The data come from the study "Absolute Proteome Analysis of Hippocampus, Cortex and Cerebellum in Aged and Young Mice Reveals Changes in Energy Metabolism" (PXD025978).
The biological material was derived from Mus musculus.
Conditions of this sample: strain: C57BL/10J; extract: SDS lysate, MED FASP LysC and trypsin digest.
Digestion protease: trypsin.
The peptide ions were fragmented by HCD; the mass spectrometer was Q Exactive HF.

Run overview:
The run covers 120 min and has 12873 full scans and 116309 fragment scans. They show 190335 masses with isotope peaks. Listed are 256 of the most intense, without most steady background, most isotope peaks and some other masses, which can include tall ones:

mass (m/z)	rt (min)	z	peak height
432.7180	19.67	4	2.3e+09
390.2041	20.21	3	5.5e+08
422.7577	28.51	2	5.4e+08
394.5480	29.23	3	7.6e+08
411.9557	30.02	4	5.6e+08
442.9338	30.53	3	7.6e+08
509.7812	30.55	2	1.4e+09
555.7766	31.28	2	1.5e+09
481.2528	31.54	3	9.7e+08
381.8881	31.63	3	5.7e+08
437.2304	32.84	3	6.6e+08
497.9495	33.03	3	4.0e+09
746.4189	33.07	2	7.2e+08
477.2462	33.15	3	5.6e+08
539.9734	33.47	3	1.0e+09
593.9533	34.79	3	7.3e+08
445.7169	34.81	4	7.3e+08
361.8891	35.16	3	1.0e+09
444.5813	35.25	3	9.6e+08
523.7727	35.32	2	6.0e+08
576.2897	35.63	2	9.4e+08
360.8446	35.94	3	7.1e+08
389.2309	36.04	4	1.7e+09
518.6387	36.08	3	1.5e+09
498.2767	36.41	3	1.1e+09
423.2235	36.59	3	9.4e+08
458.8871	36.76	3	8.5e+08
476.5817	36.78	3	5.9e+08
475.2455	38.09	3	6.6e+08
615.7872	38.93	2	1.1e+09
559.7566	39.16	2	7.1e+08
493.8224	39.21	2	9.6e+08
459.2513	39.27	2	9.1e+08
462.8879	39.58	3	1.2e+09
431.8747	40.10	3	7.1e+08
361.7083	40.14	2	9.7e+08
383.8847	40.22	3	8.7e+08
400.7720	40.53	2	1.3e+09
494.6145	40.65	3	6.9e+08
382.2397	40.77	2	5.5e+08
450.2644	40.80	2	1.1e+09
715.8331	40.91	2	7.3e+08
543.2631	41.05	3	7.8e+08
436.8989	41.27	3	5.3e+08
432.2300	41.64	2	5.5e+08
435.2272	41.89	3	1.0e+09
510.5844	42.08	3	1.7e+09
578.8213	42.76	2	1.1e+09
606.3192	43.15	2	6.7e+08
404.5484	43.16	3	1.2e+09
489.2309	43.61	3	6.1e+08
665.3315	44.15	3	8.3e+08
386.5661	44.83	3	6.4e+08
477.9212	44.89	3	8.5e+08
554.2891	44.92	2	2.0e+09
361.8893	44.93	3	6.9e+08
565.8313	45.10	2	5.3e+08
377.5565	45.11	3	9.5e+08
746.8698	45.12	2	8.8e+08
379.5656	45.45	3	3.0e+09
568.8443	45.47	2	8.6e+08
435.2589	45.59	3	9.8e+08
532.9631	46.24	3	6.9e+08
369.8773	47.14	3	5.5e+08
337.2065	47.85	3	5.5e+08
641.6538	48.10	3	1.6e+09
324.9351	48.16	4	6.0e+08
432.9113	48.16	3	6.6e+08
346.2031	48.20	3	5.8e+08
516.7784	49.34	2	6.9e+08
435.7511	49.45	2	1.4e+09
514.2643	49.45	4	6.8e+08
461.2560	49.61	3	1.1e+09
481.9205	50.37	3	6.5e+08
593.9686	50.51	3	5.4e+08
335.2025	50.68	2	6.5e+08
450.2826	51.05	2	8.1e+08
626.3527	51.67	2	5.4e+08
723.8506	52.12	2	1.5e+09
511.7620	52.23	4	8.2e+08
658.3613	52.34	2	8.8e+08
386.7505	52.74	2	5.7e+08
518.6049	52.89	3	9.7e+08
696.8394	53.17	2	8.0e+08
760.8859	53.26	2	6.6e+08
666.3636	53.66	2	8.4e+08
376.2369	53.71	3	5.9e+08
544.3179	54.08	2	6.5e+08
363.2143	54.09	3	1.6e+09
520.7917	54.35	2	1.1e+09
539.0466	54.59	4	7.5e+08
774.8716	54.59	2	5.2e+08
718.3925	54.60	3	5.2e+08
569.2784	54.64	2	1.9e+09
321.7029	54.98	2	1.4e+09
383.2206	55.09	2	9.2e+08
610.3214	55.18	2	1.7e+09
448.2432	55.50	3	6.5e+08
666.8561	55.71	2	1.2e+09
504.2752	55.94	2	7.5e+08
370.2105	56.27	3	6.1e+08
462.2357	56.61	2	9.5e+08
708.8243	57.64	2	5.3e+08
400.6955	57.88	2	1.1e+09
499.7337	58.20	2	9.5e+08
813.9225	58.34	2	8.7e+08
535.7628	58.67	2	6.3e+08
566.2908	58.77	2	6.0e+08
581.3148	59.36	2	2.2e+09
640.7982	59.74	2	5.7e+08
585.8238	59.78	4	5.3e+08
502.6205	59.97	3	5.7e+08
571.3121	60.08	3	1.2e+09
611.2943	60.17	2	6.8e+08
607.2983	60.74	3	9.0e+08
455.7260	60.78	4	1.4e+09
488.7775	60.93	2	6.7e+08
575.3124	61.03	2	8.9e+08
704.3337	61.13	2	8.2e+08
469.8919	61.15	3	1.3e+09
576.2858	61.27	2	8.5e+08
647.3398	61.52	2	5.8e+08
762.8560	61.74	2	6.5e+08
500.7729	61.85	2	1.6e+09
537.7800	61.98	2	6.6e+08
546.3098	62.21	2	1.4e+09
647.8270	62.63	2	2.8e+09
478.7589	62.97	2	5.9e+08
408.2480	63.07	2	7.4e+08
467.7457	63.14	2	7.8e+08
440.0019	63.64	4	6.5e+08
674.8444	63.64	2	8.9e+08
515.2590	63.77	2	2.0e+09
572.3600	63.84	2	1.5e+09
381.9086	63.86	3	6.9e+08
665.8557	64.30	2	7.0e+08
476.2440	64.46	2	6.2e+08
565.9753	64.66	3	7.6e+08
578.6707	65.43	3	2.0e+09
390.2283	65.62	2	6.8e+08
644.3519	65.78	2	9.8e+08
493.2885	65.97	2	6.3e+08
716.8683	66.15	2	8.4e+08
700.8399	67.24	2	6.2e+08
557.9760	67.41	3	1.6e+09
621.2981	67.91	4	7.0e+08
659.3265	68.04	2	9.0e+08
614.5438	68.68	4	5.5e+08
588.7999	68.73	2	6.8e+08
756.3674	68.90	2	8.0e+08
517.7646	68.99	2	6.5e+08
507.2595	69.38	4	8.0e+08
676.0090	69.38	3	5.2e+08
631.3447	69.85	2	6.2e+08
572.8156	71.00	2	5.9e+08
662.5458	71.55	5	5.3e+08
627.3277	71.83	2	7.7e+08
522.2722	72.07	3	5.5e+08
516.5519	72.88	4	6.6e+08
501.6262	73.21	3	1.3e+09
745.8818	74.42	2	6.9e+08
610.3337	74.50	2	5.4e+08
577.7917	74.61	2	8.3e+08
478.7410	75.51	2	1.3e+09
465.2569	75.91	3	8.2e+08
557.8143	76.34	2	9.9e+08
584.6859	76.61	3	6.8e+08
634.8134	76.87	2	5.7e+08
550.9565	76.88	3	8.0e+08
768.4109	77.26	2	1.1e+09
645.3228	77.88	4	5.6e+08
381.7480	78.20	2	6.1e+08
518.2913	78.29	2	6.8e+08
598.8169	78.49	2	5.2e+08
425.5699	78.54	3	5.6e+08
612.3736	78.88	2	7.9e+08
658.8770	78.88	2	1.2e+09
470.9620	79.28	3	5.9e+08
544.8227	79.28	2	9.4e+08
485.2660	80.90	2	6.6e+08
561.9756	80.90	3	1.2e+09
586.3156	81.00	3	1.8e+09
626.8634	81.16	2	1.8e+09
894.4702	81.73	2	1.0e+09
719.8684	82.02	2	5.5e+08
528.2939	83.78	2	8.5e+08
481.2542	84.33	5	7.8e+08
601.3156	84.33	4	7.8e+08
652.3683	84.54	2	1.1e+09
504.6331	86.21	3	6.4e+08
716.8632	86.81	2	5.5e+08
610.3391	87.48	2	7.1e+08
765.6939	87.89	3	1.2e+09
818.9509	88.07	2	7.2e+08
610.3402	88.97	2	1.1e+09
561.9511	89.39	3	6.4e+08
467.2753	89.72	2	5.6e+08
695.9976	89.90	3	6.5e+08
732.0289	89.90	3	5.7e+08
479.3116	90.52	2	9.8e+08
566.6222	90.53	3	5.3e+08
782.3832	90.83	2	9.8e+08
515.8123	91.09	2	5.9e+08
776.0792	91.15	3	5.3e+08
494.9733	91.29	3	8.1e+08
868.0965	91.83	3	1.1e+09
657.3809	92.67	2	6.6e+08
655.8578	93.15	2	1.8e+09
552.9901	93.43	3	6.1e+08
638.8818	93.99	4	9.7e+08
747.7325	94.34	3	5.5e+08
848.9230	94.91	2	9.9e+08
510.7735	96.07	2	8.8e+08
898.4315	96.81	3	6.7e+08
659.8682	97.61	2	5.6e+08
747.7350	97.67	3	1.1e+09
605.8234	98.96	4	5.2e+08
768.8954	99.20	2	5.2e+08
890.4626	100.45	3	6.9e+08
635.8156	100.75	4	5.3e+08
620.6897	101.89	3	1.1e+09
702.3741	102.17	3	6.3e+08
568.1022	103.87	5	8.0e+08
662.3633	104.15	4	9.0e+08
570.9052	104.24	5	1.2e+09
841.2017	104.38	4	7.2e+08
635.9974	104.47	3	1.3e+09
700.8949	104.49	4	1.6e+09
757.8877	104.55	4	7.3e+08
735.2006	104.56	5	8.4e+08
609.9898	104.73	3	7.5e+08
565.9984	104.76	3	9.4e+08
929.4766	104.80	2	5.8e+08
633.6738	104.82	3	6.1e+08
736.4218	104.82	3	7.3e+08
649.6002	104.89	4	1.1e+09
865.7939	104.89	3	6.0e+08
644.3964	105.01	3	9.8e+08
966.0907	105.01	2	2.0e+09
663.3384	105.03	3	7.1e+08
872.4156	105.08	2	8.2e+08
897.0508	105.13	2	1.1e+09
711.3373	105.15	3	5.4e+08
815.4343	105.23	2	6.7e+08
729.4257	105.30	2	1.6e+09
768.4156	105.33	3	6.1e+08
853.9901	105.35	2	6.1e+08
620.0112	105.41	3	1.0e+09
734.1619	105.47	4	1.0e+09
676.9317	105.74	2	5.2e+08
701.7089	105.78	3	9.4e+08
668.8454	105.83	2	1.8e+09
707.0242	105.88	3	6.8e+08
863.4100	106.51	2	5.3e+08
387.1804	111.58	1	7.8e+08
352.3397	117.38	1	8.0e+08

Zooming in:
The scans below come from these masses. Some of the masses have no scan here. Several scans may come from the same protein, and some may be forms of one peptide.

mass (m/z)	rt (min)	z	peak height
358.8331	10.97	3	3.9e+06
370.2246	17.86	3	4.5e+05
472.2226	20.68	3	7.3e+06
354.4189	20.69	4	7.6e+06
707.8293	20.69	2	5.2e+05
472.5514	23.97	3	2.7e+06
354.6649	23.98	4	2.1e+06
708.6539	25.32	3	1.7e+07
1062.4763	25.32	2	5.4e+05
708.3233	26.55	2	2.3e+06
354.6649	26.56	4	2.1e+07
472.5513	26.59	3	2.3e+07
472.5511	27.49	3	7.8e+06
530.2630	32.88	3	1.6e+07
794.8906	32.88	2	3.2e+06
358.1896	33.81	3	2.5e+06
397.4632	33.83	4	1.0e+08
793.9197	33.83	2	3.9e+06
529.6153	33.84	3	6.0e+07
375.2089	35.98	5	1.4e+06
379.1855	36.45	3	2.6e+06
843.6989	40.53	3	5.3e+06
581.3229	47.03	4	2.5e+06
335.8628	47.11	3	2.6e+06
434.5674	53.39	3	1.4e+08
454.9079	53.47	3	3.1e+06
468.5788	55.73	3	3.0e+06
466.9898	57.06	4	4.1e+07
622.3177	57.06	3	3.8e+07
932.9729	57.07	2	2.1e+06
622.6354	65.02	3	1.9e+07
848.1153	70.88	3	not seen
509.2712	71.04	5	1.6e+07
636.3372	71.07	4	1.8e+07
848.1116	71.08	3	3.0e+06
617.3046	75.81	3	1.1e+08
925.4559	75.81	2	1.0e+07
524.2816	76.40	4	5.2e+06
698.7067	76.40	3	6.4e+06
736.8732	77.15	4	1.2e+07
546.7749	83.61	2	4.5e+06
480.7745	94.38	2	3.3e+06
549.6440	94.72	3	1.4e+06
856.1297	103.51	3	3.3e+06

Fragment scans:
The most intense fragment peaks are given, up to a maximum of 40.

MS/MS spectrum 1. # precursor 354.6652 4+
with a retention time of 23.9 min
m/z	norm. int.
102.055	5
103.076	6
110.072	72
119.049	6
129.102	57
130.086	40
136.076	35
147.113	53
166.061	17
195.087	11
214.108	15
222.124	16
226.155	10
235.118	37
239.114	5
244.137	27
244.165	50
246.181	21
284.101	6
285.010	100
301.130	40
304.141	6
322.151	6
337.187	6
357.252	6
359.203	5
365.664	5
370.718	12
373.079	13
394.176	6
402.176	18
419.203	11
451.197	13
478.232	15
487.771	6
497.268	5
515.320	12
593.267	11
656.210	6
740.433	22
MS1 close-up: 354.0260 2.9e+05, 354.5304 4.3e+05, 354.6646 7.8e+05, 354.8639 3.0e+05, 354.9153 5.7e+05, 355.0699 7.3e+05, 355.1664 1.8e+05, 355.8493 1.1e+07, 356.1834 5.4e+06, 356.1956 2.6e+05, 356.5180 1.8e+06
Match: YHTINGHN[Deamidated]CEVK, probable, 95%
Marked peaks:
102.055 immonium E
110.072 immonium H
129.102 y_1-H2O
130.086 y_1-NH3
136.076 immonium Y
147.113 y_1
195.087 int. GH
239.114 int. HT
246.181 y_2
301.130 b_2
365.664 y_6++
394.176 y_7++
402.176 b_3
451.197 y_8++
478.232 y_4
593.267 y_5

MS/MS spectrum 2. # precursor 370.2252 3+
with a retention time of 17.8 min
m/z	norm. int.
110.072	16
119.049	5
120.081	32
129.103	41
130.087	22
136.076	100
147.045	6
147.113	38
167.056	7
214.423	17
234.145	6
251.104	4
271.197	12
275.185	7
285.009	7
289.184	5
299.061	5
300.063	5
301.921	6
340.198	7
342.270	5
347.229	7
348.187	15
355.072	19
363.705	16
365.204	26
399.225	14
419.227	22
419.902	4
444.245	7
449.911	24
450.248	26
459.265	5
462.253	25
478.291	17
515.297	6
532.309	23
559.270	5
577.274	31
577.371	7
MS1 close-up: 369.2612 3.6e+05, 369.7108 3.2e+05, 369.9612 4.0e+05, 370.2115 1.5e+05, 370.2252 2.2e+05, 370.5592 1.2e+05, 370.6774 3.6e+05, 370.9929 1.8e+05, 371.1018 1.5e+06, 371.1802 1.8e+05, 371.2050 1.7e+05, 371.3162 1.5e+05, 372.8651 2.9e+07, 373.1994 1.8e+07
Match: unknown

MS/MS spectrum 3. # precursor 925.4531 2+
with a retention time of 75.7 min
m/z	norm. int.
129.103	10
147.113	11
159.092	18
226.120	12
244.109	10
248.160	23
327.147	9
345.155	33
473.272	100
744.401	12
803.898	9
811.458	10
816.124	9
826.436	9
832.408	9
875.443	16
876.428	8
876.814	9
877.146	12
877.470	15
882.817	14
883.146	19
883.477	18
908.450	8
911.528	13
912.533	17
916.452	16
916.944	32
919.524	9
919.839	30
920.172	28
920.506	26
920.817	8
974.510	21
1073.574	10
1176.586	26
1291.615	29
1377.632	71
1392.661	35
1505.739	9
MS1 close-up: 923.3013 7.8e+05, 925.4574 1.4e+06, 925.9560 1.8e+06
Match: WGTLTDCVVMRDPQTK, secure, 99%
Marked peaks:
129.103 y_1-H2O
147.113 y_1
159.092 immonium W
226.120 int. PQ
244.109 b_2
248.160 y_2
327.147 b_3-H2O
345.155 b_3
473.272 y_4
744.401 y_6
803.898 y_14++
832.408 y_15++
875.443 y_7
916.452 p-H2O++
916.944 p-NH3++
974.510 y_8
1073.574 y_9
1176.586 y_10
1291.615 y_11
1377.632 b_12
1392.661 y_12
1505.739 y_13

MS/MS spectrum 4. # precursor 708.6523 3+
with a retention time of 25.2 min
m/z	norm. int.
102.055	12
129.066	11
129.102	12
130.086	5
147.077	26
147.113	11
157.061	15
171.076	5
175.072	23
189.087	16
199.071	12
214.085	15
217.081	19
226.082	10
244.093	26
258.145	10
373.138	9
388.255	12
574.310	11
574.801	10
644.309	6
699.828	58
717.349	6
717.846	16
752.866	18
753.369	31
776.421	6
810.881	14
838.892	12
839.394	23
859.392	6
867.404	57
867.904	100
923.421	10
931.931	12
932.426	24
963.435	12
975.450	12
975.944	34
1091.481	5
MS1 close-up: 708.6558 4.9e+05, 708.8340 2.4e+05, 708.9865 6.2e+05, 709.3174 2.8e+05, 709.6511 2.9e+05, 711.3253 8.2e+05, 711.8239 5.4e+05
Match: SSSEGGDAGNDTRNTTADLQK, secure, 99%
Marked peaks:
102.055 immonium E
129.102 y_1-H2O
130.086 y_1-NH3
147.077 a_2
147.113 y_1
157.061 b_2-H2O
175.072 b_2
244.093 b_3-H2O
258.145 y_2-NH3
373.138 b_4-H2O
388.255 y_3
574.310 y_5
717.349 y_13++
752.866 y_14++
753.369 y_14++ 13C
776.421 y_7
838.892 y_16++
839.394 y_16++ 13C
867.404 y_17++
867.904 y_17++ 13C
923.421 y_18-NH3++
931.931 y_18++
932.426 y_18++ 13C
975.450 y_19++

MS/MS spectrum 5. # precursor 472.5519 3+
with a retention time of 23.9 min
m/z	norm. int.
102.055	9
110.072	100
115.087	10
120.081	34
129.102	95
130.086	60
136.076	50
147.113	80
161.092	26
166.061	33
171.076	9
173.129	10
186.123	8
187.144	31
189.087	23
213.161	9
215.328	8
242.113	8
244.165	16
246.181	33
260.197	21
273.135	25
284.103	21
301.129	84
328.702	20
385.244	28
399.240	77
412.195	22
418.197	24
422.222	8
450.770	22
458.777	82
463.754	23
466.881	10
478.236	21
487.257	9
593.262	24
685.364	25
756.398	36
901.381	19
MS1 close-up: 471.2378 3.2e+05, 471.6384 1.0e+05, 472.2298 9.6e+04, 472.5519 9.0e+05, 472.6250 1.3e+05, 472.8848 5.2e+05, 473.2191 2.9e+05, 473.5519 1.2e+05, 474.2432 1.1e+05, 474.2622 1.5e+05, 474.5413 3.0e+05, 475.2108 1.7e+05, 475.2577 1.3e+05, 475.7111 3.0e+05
The same neutral mass as scan 1, at another charge and at about the same time. Shared peaks include that scan's b_2, y_1, y_2, y_4 and y_5.
Match: YHTINGHN[Deamidated]CEVK, probable, 95%
Marked peaks:
102.055 immonium E
110.072 immonium H
129.102 y_1-H2O
130.086 y_1-NH3
136.076 immonium Y
147.113 y_1
246.181 y_2
273.135 a_2
301.129 b_2
412.195 b_7++
418.197 y_11+++
478.236 y_4
593.262 y_5
901.381 y_8

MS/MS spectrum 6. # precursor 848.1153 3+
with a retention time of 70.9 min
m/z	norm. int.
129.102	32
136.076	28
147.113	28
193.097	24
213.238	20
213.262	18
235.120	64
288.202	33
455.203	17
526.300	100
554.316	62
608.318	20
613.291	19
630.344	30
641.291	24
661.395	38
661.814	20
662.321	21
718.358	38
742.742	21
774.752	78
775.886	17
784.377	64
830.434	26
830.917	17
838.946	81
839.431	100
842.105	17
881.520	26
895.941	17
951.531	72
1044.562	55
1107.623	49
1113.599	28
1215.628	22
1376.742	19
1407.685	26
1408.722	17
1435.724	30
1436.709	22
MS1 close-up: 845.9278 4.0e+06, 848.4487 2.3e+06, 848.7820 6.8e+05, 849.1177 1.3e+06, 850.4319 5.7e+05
Match: GYPHWPARIDELPEGAVKPPANK, probable, 90%
Marked peaks:
129.102 y_1-H2O
136.076 immonium Y
147.113 y_1
193.097 a_2
235.120 int. PH
455.203 b_4
526.300 y_5
554.316 y_11++
613.291 a_5
641.291 b_5
661.814 b_11++
662.321 b_11++ 13C
718.358 b_12++
774.752 y_21+++
842.105 p-H2O+++
881.520 y_9
951.531 y_18++
1044.562 y_19++
1107.623 y_11
1435.724 b_12

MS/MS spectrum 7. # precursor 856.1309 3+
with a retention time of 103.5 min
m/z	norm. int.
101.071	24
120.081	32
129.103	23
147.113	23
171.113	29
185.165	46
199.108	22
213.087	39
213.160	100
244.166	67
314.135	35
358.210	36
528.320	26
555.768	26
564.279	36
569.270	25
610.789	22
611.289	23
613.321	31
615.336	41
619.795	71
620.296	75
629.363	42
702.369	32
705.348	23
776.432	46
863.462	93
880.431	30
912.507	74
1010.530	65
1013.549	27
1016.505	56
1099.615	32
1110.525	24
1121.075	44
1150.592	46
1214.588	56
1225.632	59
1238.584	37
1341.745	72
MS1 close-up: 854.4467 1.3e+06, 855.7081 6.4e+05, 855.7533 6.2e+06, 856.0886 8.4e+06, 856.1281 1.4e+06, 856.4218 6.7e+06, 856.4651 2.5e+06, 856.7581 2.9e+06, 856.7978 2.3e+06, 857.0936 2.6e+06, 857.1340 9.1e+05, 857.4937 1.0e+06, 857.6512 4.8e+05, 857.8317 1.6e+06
Match: VLIPERYIDLEPDTPLSPEELK, probable, 90%
Marked peaks:
129.103 y_1-H2O
147.113 y_1
185.165 a_2
213.160 b_2
314.135 int. PDT
613.321 y_11++
615.336 y_5
702.369 y_6
912.507 y_8
1013.549 y_9
1099.615 b_9
1121.075 y_19++
1225.632 y_11
1341.745 b_11

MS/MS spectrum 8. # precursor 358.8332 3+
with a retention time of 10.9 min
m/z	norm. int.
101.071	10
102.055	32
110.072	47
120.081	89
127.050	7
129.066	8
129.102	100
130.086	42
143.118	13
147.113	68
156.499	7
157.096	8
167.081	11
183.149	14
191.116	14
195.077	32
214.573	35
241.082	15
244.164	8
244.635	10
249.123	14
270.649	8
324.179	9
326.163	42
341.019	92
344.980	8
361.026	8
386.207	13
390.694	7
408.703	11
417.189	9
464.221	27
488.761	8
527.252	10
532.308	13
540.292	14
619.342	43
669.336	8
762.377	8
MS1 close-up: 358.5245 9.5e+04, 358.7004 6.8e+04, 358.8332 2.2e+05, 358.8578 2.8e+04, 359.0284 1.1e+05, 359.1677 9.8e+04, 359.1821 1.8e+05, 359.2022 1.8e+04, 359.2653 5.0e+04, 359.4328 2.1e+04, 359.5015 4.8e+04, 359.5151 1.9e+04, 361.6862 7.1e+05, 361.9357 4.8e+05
Match: unassigned

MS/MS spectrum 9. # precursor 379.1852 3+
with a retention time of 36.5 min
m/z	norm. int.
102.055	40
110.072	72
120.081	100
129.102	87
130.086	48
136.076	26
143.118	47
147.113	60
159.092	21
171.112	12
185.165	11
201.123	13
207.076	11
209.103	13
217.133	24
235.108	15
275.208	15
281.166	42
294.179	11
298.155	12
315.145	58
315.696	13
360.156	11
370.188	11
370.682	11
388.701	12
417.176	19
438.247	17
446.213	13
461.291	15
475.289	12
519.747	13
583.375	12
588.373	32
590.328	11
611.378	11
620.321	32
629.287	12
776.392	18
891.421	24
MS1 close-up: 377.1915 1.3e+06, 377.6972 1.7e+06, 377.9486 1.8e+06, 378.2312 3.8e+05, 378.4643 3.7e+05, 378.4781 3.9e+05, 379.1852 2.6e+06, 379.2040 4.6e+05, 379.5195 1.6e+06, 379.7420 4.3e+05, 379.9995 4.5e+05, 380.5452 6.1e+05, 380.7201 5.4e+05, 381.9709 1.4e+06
Match: PFDGEEWKK, secure, 99%
Marked peaks:
102.055 immonium E
120.081 immonium F
129.102 y_1-H2O
130.086 y_1-NH3
147.113 y_1
159.092 immonium W
217.133 a_2
275.208 y_2
360.156 b_3
388.701 y_6++
417.176 b_4
446.213 y_7++
461.291 y_3
519.747 y_8++
590.328 y_4
776.392 y_6
891.421 y_7

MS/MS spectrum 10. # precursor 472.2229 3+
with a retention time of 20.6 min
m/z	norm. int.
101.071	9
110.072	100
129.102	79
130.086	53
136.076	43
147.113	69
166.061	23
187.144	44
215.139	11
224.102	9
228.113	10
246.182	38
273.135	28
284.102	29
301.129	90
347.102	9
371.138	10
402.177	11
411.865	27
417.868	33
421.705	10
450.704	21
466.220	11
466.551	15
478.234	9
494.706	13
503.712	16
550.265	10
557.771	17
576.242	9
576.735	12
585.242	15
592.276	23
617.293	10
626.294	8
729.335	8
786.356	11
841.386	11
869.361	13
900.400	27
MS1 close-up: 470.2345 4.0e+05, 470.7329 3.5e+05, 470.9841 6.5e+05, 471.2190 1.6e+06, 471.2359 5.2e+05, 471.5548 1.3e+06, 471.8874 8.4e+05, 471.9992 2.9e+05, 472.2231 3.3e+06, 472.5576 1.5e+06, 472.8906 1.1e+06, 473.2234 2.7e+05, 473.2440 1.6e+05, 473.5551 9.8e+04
Against scan 1, this peptide measures about 0.98 Da lighter. The peaks in common include scan 1's b_2, b_3, y_1, y_2 and y_4. Moved by the same mass, divided by the ion's charge: scan 1's y_5 to 592.276, y_8++ to 450.704.
Match: YHTINGHNCEVK, secure, 99%
Marked peaks:
110.072 immonium H
129.102 y_1-H2O
130.086 y_1-NH3
136.076 immonium Y
147.113 y_1
187.144 int. TI-CO
215.139 int. TI
246.182 y_2
273.135 a_2
301.129 b_2
347.102 int. NCE
402.177 b_3
417.868 y_11+++
450.704 y_8++
466.220 p-H2O+++
466.551 p-NH3+++
478.234 y_4
557.771 y_10++
576.242 b_10-H2O++
576.735 b_10-NH3++
585.242 b_10++
592.276 y_5
617.293 y_11-H2O++
626.294 y_11++
729.335 y_6
786.356 y_7
900.400 y_8

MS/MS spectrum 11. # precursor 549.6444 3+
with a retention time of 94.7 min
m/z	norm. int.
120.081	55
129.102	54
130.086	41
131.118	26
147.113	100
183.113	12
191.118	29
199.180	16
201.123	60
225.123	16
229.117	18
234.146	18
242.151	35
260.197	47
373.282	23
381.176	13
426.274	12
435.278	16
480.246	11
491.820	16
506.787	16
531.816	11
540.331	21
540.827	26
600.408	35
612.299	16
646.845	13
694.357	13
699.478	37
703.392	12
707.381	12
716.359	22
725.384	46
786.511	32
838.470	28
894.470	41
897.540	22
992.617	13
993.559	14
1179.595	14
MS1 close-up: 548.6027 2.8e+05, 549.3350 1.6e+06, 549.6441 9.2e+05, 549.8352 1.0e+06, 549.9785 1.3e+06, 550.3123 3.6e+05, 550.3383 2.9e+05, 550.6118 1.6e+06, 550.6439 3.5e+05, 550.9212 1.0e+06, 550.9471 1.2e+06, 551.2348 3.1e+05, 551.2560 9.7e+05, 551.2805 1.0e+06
Match: LQILDAVSLEDRFK, probable, 90%
Marked peaks:
120.081 immonium F
129.102 y_1-H2O
130.086 y_1-NH3
147.113 y_1
225.123 b_2-NH3
242.151 b_2
646.845 y_11++
694.357 y_5
703.392 y_12++
894.470 y_7
1179.595 y_10

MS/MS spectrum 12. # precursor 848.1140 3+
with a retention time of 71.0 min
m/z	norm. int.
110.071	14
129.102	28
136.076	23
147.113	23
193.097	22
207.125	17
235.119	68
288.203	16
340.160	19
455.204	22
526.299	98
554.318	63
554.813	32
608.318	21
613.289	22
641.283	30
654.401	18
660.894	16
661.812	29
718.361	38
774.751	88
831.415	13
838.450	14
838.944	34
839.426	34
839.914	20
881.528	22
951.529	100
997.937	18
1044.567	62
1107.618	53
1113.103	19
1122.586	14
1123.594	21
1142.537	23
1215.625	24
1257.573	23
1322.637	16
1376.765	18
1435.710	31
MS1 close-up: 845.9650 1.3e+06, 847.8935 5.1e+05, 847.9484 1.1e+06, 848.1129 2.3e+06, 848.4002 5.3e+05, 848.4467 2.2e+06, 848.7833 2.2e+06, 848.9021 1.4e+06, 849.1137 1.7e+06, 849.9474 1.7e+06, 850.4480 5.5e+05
The same precursor as scan 6 and at about the same time. The peaks in common include scan 6's y_1, y_5, y_9, y_11, y_11++, y_18++, y_19++ and y_21+++.
Match: GYPHWPARIDELPEGAVKPPANK, probable, 90%
Marked peaks:
110.071 immonium H
129.102 y_1-H2O
136.076 immonium Y
147.113 y_1
193.097 a_2
207.125 int. PH-CO
235.119 int. PH
455.204 b_4
526.299 y_5
554.318 y_11++
613.289 a_5
641.283 b_5
654.401 y_6
661.812 b_11++
718.361 b_12++
774.751 y_21+++
831.415 b_14++
881.528 y_9
951.529 y_18++
1044.567 y_19++
1107.618 y_11
1113.103 y_20++
1322.637 b_11
1435.710 b_12

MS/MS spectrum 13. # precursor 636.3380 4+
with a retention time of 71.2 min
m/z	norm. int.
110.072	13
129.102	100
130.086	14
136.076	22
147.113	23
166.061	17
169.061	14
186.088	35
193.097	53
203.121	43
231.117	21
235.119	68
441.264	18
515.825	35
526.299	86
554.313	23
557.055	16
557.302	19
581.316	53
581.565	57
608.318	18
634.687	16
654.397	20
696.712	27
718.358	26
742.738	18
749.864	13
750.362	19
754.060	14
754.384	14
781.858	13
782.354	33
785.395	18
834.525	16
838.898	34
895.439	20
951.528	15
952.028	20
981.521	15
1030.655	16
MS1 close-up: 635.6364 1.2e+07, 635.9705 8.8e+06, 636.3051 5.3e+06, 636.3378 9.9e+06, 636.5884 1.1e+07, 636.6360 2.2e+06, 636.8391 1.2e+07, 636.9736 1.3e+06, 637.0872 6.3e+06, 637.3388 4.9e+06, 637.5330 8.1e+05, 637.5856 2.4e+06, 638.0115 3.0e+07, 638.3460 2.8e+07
Same neutral mass as scan 6, in a different charge state and at about the same time. The peaks in common include that scan's b_12++, y_1, y_5, y_11++ and y_18++.
Match: GYPHWPARIDELPEGAVKPPANK, probable, 90%
Marked peaks:
110.072 immonium H
129.102 y_1-H2O
130.086 y_1-NH3
136.076 immonium Y
147.113 y_1
193.097 a_2
441.264 y_9++
526.299 y_5
554.313 y_11++
557.055 y_20++++
557.302 y_20++++ 13C
581.316 y_21++++
581.565 y_21++++ 13C
634.687 y_18+++
654.397 y_6
696.712 y_19+++
718.358 b_12++
895.439 b_16++
951.528 y_18++
952.028 y_18++ 13C

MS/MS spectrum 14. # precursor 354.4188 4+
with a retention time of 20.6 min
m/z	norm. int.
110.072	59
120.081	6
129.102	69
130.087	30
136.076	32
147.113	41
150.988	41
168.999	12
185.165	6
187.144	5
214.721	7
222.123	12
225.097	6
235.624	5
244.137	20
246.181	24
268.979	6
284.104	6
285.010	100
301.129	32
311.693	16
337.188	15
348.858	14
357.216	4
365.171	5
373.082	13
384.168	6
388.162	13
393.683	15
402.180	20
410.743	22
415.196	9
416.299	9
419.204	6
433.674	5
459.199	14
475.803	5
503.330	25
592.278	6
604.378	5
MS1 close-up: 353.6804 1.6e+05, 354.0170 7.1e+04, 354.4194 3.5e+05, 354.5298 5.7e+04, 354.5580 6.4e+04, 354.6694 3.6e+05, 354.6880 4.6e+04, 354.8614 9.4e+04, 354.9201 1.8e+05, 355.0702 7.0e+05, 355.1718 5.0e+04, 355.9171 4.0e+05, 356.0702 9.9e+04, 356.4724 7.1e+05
Same neutral mass as scan 10, at another charge and at about the same time. Recurring here: that scan's b_2, b_3, y_1, y_2 and y_5.
Match: YHTINGHNCEVK, secure, 99%
Marked peaks:
110.072 immonium H
129.102 y_1-H2O
130.087 y_1-NH3
136.076 immonium Y
147.113 y_1
246.181 y_2
301.129 b_2
357.216 y_3-H2O
365.171 y_6++
384.168 b_3-H2O
393.683 y_7++
402.180 b_3
592.278 y_5

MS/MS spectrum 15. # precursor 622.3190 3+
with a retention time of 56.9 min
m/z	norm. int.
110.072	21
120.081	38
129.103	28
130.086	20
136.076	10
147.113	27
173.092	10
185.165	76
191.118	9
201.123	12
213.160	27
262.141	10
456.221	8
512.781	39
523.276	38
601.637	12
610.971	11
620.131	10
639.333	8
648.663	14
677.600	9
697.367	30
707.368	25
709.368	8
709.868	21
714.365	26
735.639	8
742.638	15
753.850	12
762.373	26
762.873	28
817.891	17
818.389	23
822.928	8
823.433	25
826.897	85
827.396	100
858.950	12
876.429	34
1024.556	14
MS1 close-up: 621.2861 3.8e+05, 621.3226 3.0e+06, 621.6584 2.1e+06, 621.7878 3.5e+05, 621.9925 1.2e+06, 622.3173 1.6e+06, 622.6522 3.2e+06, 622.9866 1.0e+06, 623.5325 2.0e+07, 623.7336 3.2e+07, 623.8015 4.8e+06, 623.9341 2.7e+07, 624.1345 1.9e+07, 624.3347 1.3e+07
Match: IVESYQIRYWAGHDK, probable, 90%
Marked peaks:
110.072 immonium H
129.103 y_1-H2O
130.086 y_1-NH3
136.076 immonium Y
147.113 y_1
185.165 a_2
213.160 b_2
262.141 y_2
456.221 y_4
762.373 y_12++
762.873 y_12++ 13C
817.891 y_13-H2O++
818.389 y_13-NH3++
826.897 y_13++
827.396 y_13++ 13C
876.429 y_14++

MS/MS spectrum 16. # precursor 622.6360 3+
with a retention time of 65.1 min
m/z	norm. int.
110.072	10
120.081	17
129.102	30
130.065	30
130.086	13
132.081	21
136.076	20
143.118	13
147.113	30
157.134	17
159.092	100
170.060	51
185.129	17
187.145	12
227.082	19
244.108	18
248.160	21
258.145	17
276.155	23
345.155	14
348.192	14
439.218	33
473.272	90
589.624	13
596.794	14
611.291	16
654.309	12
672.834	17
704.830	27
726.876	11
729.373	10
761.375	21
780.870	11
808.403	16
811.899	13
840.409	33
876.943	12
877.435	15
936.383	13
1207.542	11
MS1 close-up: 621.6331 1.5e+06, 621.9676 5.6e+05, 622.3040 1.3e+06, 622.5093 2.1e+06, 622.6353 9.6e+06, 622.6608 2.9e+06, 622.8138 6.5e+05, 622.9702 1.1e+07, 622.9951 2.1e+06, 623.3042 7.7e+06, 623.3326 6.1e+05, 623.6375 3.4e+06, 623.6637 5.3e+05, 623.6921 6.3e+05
Relative to scan 3, this peptide measures about 15.99 Da heavier. Recurring here: that scan's b_2, b_3, y_1, y_2 and y_4. Shifted by that mass, divided by the ion's charge: scan 3's y_14++ to 811.899, y_15++ to 840.409.
Match: WGTLTDCVVM[Oxidation]RDPQTK, secure, 99%
Marked peaks:
129.102 y_1-H2O
130.086 y_1-NH3
147.113 y_1
159.092 immonium W
244.108 b_2
248.160 y_2
345.155 b_3
473.272 y_4
596.794 y_10++
654.309 y_11++
672.834 y_12-CH4SO++
704.830 y_12++
729.373 y_13-CH4SO++
761.375 y_13++
811.899 y_14++
840.409 y_15++

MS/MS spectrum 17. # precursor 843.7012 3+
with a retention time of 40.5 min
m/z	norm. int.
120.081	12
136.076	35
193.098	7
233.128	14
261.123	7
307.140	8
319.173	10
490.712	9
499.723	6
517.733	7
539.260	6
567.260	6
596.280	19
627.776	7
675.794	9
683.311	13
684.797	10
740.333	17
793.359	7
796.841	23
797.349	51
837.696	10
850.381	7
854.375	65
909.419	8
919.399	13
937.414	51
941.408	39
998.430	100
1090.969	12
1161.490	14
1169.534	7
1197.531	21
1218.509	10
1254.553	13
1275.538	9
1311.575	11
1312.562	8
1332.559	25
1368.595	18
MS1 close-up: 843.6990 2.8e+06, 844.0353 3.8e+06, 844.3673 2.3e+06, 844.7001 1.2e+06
Match: GGSFGGRSSGSPYGGGYGSGGGSGGYGSR, secure, 99%
Marked peaks:
120.081 immonium F
136.076 immonium Y
233.128 int. PY-CO
261.123 int. PY
319.173 y_3
490.712 y_12-H2O++
499.723 y_12++
517.733 b_12++
539.260 y_5
596.280 y_6
627.776 b_14++
675.794 b_16-H2O++
683.311 y_7
684.797 b_16++
740.333 y_8
793.359 b_9
796.841 y_18++
797.349 y_9
837.696 p-H2O+++
850.381 b_10
854.375 y_10
909.419 a_11
919.399 b_11-H2O
937.414 b_11
941.408 y_11
998.430 y_12
1090.969 y_25++
1161.490 y_13
1169.534 a_13
1197.531 b_13
1218.509 y_14
1254.553 b_14
1275.538 y_15
1311.575 b_15
1332.559 y_16
1368.595 b_16

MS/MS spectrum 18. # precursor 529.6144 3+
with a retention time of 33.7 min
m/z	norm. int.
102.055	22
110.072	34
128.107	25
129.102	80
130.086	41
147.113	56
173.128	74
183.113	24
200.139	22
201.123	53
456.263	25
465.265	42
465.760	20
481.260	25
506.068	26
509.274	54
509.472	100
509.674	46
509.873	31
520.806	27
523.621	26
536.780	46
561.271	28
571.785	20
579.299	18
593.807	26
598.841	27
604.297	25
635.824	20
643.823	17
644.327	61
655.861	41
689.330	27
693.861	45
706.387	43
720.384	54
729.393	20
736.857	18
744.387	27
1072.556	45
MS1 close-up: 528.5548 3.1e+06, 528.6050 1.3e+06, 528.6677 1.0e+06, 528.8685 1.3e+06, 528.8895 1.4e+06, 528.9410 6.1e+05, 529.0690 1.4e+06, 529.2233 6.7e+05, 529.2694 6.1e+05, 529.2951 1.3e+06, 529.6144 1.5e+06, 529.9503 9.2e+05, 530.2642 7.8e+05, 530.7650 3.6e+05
Match: VTVTNPDTGRYVHK, probable, 90%
Marked peaks:
110.072 immonium H
129.102 y_1-H2O
130.086 y_1-NH3
147.113 y_1
173.128 a_2
183.113 b_2-H2O
201.123 b_2
536.780 y_9++
593.807 y_10++
643.823 b_12-NH3++
644.327 y_11++
693.861 y_12++
744.387 y_13++
1072.556 y_9

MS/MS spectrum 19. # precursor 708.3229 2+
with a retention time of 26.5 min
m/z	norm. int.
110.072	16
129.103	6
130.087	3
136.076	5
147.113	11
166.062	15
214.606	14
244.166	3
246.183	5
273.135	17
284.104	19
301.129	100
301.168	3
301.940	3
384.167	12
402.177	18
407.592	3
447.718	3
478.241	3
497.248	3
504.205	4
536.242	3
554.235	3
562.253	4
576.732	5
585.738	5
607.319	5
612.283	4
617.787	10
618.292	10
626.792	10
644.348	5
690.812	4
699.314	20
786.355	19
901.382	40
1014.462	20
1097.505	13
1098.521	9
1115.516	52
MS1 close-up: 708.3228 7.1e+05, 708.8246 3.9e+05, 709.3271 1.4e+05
Same neutral mass as scan 1, in a different charge state, but 3 min later. A modification may sit on another residue here, which would move the fragments between the two sites. Recurring here: scan 1's b_2, b_3, y_1, y_2 and y_4.
Match: YHTIN[Deamidated]GHNCEVK, secure, 98%
Marked peaks:
110.072 immonium H
129.103 y_1-H2O
130.087 y_1-NH3
136.076 immonium Y
147.113 y_1
246.183 y_2
273.135 a_2
301.129 b_2
384.167 b_3-H2O
402.177 b_3
478.241 y_4
497.248 b_4-H2O
576.732 b_10-H2O++
585.738 b_10++
612.283 b_5-H2O
617.787 y_11-H2O++
618.292 y_11-H2O++ 13C
626.792 y_11++
699.314 p-H2O++
786.355 y_7
901.382 y_8
1014.462 y_9
1097.505 y_10-H2O
1115.516 y_10

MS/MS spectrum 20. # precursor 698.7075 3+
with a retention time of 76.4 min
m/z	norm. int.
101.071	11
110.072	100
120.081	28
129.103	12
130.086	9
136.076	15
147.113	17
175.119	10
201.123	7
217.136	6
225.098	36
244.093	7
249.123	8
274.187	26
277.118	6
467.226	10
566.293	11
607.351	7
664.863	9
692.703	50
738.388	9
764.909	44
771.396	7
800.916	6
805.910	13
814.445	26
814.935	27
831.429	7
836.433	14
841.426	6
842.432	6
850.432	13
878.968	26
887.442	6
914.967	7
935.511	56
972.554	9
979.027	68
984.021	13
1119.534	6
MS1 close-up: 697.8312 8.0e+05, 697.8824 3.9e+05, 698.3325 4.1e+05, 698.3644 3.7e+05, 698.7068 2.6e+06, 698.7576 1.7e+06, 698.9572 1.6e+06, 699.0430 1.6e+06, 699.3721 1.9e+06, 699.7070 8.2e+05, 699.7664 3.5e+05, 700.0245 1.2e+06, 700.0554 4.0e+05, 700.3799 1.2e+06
Match: HSIEVPIPRDGEYVVEVR, probable, 90%
Marked peaks:
110.072 immonium H
136.076 immonium Y
175.119 y_1
201.123 int. SI
225.098 b_2
274.187 y_2
467.226 b_4
566.293 b_5
692.703 p-H2O+++
764.909 y_13++
814.445 y_14++
878.968 y_15++
935.511 y_16++
979.027 y_17++

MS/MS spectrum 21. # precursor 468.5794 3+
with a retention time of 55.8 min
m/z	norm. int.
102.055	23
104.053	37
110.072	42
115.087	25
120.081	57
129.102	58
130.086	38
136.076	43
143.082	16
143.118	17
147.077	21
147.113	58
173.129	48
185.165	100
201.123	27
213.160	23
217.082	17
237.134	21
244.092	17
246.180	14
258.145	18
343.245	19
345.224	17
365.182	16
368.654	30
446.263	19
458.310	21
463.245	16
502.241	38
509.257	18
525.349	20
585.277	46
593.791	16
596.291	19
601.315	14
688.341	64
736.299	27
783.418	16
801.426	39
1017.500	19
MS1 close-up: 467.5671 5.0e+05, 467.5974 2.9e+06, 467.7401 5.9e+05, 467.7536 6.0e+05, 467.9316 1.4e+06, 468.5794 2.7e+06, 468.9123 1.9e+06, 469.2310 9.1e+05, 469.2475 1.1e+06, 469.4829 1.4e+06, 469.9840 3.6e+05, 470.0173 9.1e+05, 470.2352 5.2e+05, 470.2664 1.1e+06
Match: VLSSSEISVHW[Dioxidation]K, probable, 90%
Marked peaks:
102.055 immonium E
110.072 immonium H
129.102 y_1-H2O
130.086 y_1-NH3
147.113 y_1
173.129 int. LS-CO
185.165 a_2
201.123 int. LS
213.160 b_2
217.082 int. SE
237.134 int. VH
365.182 y_2
502.241 y_3
509.257 y_8++
596.291 y_10++
601.315 y_4
688.341 y_5
783.418 y_6-H2O
801.426 y_6
1017.500 y_8

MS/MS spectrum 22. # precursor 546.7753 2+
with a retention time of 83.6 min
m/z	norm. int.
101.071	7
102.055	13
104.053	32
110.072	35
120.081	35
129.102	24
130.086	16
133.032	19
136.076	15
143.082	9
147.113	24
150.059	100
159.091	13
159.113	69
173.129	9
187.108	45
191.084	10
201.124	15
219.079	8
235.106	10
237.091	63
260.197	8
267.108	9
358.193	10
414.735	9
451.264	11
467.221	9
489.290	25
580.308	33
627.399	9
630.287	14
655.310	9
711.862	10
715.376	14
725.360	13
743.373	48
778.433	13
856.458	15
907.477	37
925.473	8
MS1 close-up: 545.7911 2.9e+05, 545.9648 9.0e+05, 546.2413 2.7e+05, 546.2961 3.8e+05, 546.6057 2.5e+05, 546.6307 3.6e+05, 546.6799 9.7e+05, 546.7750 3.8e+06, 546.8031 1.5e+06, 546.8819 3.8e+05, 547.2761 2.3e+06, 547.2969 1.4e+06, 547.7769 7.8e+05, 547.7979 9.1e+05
Match: LEEFPNICK, uncertain, 60%
Marked peaks:
102.055 immonium E
120.081 immonium F
129.102 y_1-H2O
130.086 y_1-NH3
147.113 y_1

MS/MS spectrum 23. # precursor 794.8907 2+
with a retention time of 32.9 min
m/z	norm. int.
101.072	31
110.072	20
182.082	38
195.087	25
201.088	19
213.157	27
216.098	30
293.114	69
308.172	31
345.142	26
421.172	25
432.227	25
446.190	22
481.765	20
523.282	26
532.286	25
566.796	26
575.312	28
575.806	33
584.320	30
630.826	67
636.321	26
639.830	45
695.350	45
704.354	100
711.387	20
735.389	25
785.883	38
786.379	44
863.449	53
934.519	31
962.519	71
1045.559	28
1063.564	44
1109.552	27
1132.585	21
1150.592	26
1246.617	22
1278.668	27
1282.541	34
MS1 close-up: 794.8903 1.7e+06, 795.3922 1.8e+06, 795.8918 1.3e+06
Match: EAAAHRVQVTSQEY, secure, 99%
Marked peaks:
101.072 immonium Q
110.072 immonium H
182.082 y_1
201.088 b_2
216.098 int. SQ
293.114 y_2-H2O
345.142 int. SQE
421.172 y_3-H2O
432.227 b_8++
446.190 int. TSQE
481.765 b_9++
523.282 b_10-H2O++
532.286 b_10++
566.796 b_11-H2O++
575.806 b_11++
630.826 b_12-H2O++
636.321 b_6
639.830 b_12++
695.350 b_13-H2O++
704.354 b_13++
735.389 b_7
785.883 p-H2O++
786.379 p-NH3++
863.449 b_8
934.519 a_9
962.519 b_9
1045.559 b_10-H2O
1063.564 b_10
1109.552 y_9
1132.585 b_11-H2O
1150.592 b_11
1246.617 y_10
1278.668 b_12

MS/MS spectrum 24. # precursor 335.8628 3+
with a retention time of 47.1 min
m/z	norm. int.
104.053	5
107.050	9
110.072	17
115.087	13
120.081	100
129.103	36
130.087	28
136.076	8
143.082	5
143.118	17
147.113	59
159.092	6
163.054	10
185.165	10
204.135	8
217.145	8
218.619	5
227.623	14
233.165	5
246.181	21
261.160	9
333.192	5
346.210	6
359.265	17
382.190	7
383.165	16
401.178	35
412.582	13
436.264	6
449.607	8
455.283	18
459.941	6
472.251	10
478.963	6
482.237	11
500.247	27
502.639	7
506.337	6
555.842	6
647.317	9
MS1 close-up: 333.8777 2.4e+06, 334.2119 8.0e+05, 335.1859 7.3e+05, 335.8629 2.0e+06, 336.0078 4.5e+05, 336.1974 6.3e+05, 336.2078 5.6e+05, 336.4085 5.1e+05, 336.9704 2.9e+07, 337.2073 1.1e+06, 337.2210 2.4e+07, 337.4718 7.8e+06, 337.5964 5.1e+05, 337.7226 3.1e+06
Match: ERDVFLVK, secure, 99%
Marked peaks:
120.081 immonium F
129.103 y_1-H2O
130.087 y_1-NH3
147.113 y_1
233.165 int. FL-CO
246.181 y_2
261.160 int. FL
359.265 y_3
383.165 b_3-H2O
401.178 b_3
472.251 a_4
482.237 b_4-H2O
500.247 b_4
506.337 y_4
647.317 b_5

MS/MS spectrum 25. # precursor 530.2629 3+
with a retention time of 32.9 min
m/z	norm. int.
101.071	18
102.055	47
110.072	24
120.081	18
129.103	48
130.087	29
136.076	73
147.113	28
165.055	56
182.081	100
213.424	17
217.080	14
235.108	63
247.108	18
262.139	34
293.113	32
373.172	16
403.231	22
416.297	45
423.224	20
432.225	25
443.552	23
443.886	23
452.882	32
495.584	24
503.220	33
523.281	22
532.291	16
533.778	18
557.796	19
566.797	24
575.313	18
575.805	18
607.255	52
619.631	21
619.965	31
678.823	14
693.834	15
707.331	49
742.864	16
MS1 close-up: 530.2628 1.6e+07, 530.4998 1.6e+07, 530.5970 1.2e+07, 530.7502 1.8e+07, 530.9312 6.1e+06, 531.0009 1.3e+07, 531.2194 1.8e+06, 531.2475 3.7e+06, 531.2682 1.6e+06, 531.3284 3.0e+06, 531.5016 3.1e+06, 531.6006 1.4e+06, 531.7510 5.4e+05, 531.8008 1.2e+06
Same neutral mass as scan 23, in a different charge state and at about the same time. The peaks in common include that scan's b_8++, b_10++, b_11++ and y_1.
Match: EAAAHRVQVTSQEY, favoured, 75%
Marked peaks:
101.071 immonium Q
102.055 a_1
110.072 immonium H
136.076 immonium Y
182.081 y_1
293.113 y_2-H2O
423.224 b_8-H2O++
432.225 b_8++
523.281 b_10-H2O++
532.291 b_10++
566.797 b_11-H2O++
575.805 b_11++

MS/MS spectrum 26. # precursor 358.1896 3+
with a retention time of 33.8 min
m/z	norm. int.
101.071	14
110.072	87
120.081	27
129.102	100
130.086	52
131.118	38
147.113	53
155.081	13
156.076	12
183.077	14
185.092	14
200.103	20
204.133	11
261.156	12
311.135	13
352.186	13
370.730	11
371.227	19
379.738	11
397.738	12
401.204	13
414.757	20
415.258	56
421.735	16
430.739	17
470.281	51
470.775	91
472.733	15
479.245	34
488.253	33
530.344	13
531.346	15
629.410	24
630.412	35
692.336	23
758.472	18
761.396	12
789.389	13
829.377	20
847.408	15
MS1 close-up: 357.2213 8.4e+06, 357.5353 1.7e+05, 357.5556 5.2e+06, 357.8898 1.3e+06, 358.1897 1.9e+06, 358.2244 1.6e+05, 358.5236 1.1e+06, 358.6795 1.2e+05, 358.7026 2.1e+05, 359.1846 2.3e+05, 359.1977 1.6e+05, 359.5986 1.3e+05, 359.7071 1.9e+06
Match: PDTGRYVHK, secure, 98%
Marked peaks:
110.072 immonium H
129.102 y_1-H2O
130.086 y_1-NH3
147.113 y_1
185.092 a_2
352.186 p-H2O+++
421.735 y_7-H2O++
430.739 y_7++
479.245 y_8-H2O++
488.253 y_8++
761.396 a_7
789.389 b_7

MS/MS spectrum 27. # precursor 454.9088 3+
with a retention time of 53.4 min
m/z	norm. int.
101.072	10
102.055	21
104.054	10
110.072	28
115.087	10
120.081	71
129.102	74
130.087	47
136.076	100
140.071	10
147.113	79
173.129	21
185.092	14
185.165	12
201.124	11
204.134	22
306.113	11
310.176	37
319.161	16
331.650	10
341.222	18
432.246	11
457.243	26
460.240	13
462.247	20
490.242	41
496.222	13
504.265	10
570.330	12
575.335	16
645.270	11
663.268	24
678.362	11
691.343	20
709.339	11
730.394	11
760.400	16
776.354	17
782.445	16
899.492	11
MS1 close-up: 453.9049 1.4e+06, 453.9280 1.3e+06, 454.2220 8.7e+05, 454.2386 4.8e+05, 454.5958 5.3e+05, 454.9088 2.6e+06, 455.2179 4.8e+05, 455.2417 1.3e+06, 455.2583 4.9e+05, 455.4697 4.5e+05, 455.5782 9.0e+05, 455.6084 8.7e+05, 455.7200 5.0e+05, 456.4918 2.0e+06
Match: QTPHSEIIFYK, probable, 90%
Marked peaks:
101.072 a_1
102.055 immonium E
110.072 immonium H
120.081 immonium F
129.102 y_1-H2O
130.087 y_1-NH3
136.076 immonium Y
147.113 y_1
310.176 y_2
331.650 b_6-H2O++
457.243 y_3
570.330 y_4
663.268 b_6-NH3
776.354 b_7-NH3
899.492 y_7

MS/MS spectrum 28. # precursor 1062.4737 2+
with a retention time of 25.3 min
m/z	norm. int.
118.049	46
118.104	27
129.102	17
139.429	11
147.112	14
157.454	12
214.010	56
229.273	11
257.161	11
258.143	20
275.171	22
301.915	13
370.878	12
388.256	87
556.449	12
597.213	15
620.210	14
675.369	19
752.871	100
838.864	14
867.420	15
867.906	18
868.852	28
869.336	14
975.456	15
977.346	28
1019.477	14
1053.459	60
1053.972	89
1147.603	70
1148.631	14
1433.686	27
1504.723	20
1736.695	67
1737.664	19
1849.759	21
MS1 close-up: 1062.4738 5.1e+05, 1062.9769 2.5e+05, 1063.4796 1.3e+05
Same neutral mass as scan 4, at another charge and at about the same time. Shared peaks include that scan's y_1, y_3, y_14++, y_17++ and y_19++.
Match: SSSEGGDAGNDTRNTTADLQK, probable, 90%
Marked peaks:
129.102 y_1-H2O
147.112 y_1
257.161 y_2-H2O
258.143 y_2-NH3
275.171 y_2
388.256 y_3
620.210 b_7
675.369 y_6
752.871 y_14++
867.420 y_17++
868.852 b_18++
975.456 y_19++
977.346 b_11
1053.459 p-H2O++
1053.972 p-NH3++
1147.603 y_10
1433.686 y_13
1504.723 y_14
1736.695 b_18
1849.759 b_19

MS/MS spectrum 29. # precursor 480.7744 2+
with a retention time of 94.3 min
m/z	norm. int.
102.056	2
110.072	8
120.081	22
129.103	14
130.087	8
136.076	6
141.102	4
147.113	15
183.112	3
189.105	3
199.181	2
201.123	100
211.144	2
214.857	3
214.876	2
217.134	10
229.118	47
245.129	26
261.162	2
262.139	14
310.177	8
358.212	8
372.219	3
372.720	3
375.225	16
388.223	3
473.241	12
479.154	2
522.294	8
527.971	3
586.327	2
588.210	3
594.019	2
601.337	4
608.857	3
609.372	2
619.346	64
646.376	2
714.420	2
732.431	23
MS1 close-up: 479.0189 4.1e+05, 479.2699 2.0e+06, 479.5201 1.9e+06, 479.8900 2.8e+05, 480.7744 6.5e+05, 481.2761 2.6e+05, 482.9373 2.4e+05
Match: DIIPFIDK, probable, 95%
Marked peaks:
120.081 immonium F
129.103 y_1-H2O
130.087 y_1-NH3
147.113 y_1
201.123 a_2
211.144 int. IP
217.134 int. PF-CO
229.118 b_2
245.129 int. PF
261.162 int. FI
262.139 y_2
310.177 y_5++
358.212 int. IPF
375.225 y_3
473.241 int. PFID
522.294 y_4
586.327 b_5
601.337 y_5-H2O
619.346 y_5
714.420 y_6-H2O
732.431 y_6

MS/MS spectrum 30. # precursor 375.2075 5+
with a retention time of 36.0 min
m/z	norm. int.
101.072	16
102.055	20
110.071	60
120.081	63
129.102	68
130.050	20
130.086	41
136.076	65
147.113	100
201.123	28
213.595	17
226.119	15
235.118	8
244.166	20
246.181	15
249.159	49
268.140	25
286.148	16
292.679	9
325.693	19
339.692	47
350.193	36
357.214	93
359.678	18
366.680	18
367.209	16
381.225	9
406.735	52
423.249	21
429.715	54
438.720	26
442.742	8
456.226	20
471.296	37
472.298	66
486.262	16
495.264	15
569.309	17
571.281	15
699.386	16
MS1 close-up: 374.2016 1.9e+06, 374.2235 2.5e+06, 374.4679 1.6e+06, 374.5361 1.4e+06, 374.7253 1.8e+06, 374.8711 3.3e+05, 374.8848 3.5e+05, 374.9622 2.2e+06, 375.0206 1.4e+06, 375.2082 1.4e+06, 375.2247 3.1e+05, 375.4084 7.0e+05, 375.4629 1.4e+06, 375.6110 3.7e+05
Match: ERVEPHQLAIDRPSPK, secure, 99%
Marked peaks:
101.072 immonium Q
102.055 a_1
110.071 immonium H
129.102 y_1-H2O
130.086 y_1-NH3
147.113 y_1
235.118 int. PH
244.166 y_2
268.140 b_2-H2O
286.148 b_2
292.679 y_5++
350.193 y_6++
367.209 b_3-H2O
406.735 y_7++
429.715 b_7-H2O++
438.720 b_7++
486.262 b_8-H2O++
495.264 b_8++

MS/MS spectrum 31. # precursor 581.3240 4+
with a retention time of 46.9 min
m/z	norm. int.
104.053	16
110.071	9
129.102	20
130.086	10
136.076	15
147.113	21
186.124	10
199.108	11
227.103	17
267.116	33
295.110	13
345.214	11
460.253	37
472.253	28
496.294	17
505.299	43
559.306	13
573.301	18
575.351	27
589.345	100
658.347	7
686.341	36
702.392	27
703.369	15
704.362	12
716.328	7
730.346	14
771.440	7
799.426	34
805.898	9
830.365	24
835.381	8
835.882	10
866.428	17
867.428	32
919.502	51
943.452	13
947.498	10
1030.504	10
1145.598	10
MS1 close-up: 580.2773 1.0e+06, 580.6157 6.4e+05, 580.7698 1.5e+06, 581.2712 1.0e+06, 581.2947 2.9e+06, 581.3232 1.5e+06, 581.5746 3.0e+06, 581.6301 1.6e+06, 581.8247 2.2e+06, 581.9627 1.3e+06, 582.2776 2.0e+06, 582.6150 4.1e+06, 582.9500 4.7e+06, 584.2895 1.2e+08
Match: RRSLQLPASPAPEPSTRPAYK, uncertain, 60%
Marked peaks:
129.102 y_1-H2O
130.086 y_1-NH3
136.076 immonium Y
147.113 y_1
199.108 int. PE-CO
227.103 int. PE
460.253 y_8++
496.294 b_4-NH3
505.299 b_9++
573.301 y_10++
589.345 b_11++
702.392 b_13++
919.502 y_8
1145.598 y_10

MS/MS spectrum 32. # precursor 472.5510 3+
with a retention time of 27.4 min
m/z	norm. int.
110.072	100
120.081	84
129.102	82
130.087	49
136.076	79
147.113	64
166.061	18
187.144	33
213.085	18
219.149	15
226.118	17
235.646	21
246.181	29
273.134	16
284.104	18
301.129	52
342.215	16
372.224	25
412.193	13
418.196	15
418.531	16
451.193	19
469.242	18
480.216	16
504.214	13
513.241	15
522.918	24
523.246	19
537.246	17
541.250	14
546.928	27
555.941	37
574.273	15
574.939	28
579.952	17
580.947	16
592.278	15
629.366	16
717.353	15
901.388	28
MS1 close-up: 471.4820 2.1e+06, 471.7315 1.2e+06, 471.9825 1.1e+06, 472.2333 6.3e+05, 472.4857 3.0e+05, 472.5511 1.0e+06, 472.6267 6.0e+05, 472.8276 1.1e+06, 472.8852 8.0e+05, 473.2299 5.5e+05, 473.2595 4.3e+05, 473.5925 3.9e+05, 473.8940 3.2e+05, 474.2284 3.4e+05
Same neutral mass as scan 19, at another charge. The peaks in common include that scan's b_2, y_1, y_2 and y_8.
Match: YHTIN[Deamidated]GHNCEVK, favoured, 80%
Marked peaks:
110.072 immonium H
129.102 y_1-H2O
130.087 y_1-NH3
136.076 immonium Y
147.113 y_1
246.181 y_2
273.134 a_2
301.129 b_2
418.196 y_11+++
418.531 y_11+++ 13C
451.193 y_8++
574.273 y_5-H2O
592.278 y_5
901.388 y_8

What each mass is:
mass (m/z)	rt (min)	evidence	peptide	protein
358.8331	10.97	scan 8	unassigned	-
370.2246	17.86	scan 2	unassigned	-
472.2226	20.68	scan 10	YHTINGHNCEVK	Hnrnpa3
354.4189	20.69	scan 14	YHTINGHNCEVK	Hnrnpa3
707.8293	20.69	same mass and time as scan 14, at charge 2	YHTINGHNCEVK	Hnrnpa3
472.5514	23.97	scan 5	YHTINGHN[Deamidated]CEVK	Hnrnpa3
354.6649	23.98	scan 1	YHTINGHN[Deamidated]CEVK	Hnrnpa3
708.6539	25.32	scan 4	SSSEGGDAGNDTRNTTADLQK	Hdgfl3
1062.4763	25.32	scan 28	SSSEGGDAGNDTRNTTADLQK	Hdgfl3
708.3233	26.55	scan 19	YHTIN[Deamidated]GHNCEVK	Hnrnpa3
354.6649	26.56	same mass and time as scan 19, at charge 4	YHTIN[Deamidated]GHNCEVK	Hnrnpa3
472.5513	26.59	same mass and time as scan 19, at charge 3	YHTIN[Deamidated]GHNCEVK	Hnrnpa3
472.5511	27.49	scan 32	YHTIN[Deamidated]GHNCEVK (uncertain)	Hnrnpa3, if the peptide is right
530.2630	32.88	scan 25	EAAAHRVQVTSQEY (uncertain)	Cntn1, if the peptide is right
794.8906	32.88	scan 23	EAAAHRVQVTSQEY	Cntn1
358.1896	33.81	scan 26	PDTGRYVHK	Cntn1
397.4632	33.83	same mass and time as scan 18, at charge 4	VTVTNPDTGRYVHK	Cntn1
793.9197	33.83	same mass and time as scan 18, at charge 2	VTVTNPDTGRYVHK	Cntn1
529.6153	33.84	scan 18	VTVTNPDTGRYVHK	Cntn1
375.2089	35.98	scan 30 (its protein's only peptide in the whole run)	ERVEPHQLAIDRPSPK	Atat1 (rests on one peptide)
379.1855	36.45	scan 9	PFDGEEWKK	Cntn1
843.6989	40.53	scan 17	GGSFGGRSSGSPYGGGYGSGGGSGGYGSR	Hnrnpa3
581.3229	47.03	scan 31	RRSLQLPASPAPEPSTRPAYK (uncertain)	Plekha6, if the peptide is right
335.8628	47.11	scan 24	ERDVFLVK	Ash2l
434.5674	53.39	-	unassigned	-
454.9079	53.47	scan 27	QTPHSEIIFYK	Ash2l
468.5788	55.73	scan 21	VLSSSEISVHW[Dioxidation]K	Cntn1
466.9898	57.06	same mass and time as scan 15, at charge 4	IVESYQIRYWAGHDK	Cntn1
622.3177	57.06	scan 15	IVESYQIRYWAGHDK	Cntn1
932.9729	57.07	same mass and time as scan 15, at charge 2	IVESYQIRYWAGHDK	Cntn1
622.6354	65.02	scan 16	WGTLTDCVVM[Oxidation]RDPQTK	Hnrnpa3
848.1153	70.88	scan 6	GYPHWPARIDELPEGAVKPPANK	Hdgfl3
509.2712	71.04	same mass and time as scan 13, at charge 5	GYPHWPARIDELPEGAVKPPANK	Hdgfl3
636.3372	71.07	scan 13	GYPHWPARIDELPEGAVKPPANK	Hdgfl3
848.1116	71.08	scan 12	GYPHWPARIDELPEGAVKPPANK	Hdgfl3
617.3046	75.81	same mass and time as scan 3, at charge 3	WGTLTDCVVMRDPQTK	Hnrnpa3
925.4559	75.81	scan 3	WGTLTDCVVMRDPQTK	Hnrnpa3
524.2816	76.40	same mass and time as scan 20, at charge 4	HSIEVPIPRDGEYVVEVR	Cntn1
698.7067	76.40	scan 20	HSIEVPIPRDGEYVVEVR	Cntn1
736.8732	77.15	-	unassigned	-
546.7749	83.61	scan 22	LEEFPNICK (uncertain)	Lonp2, if the peptide is right
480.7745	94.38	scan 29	DIIPFIDK	Ash2l
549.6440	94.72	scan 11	LQILDAVSLEDRFK	Lonp2
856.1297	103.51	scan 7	VLIPERYIDLEPDTPLSPEELK	Plekha6

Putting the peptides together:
- Scans 1, 3, 5, 10, 14, 16, 17 and 19: 3 peptides of Heterogeneous nuclear ribonucleoprotein A3 (Hnrnpa3, Q8BG05). These scans cover residues 58-73, 188-199 and 349-377 of its 379 residues. Scan 32 may belong here too.
- Scans 4, 6, 12, 13 and 28: 2 peptides of Hepatoma-derived growth factor-related protein 3 (Hdgfl3, Q9JMG7). These scans cover residues 21-43 and 177-197 of its 202 residues.
- Scans 9, 15, 18, 20, 21, 23 and 26: 7 peptides of Contactin-1 (Cntn1, P12960). These scans cover residues 750-772, 821-832, 838-866 and 962-979 of its 1020 residues. Scan 25 may belong here too.
- Scans 24, 27 and 29: 3 peptides of Set1/Ash2 histone methyltransferase complex subunit ASH2 (Ash2l, Q91X20). These scans cover residues 191-198, 225-232 and 530-540 of its 623 residues.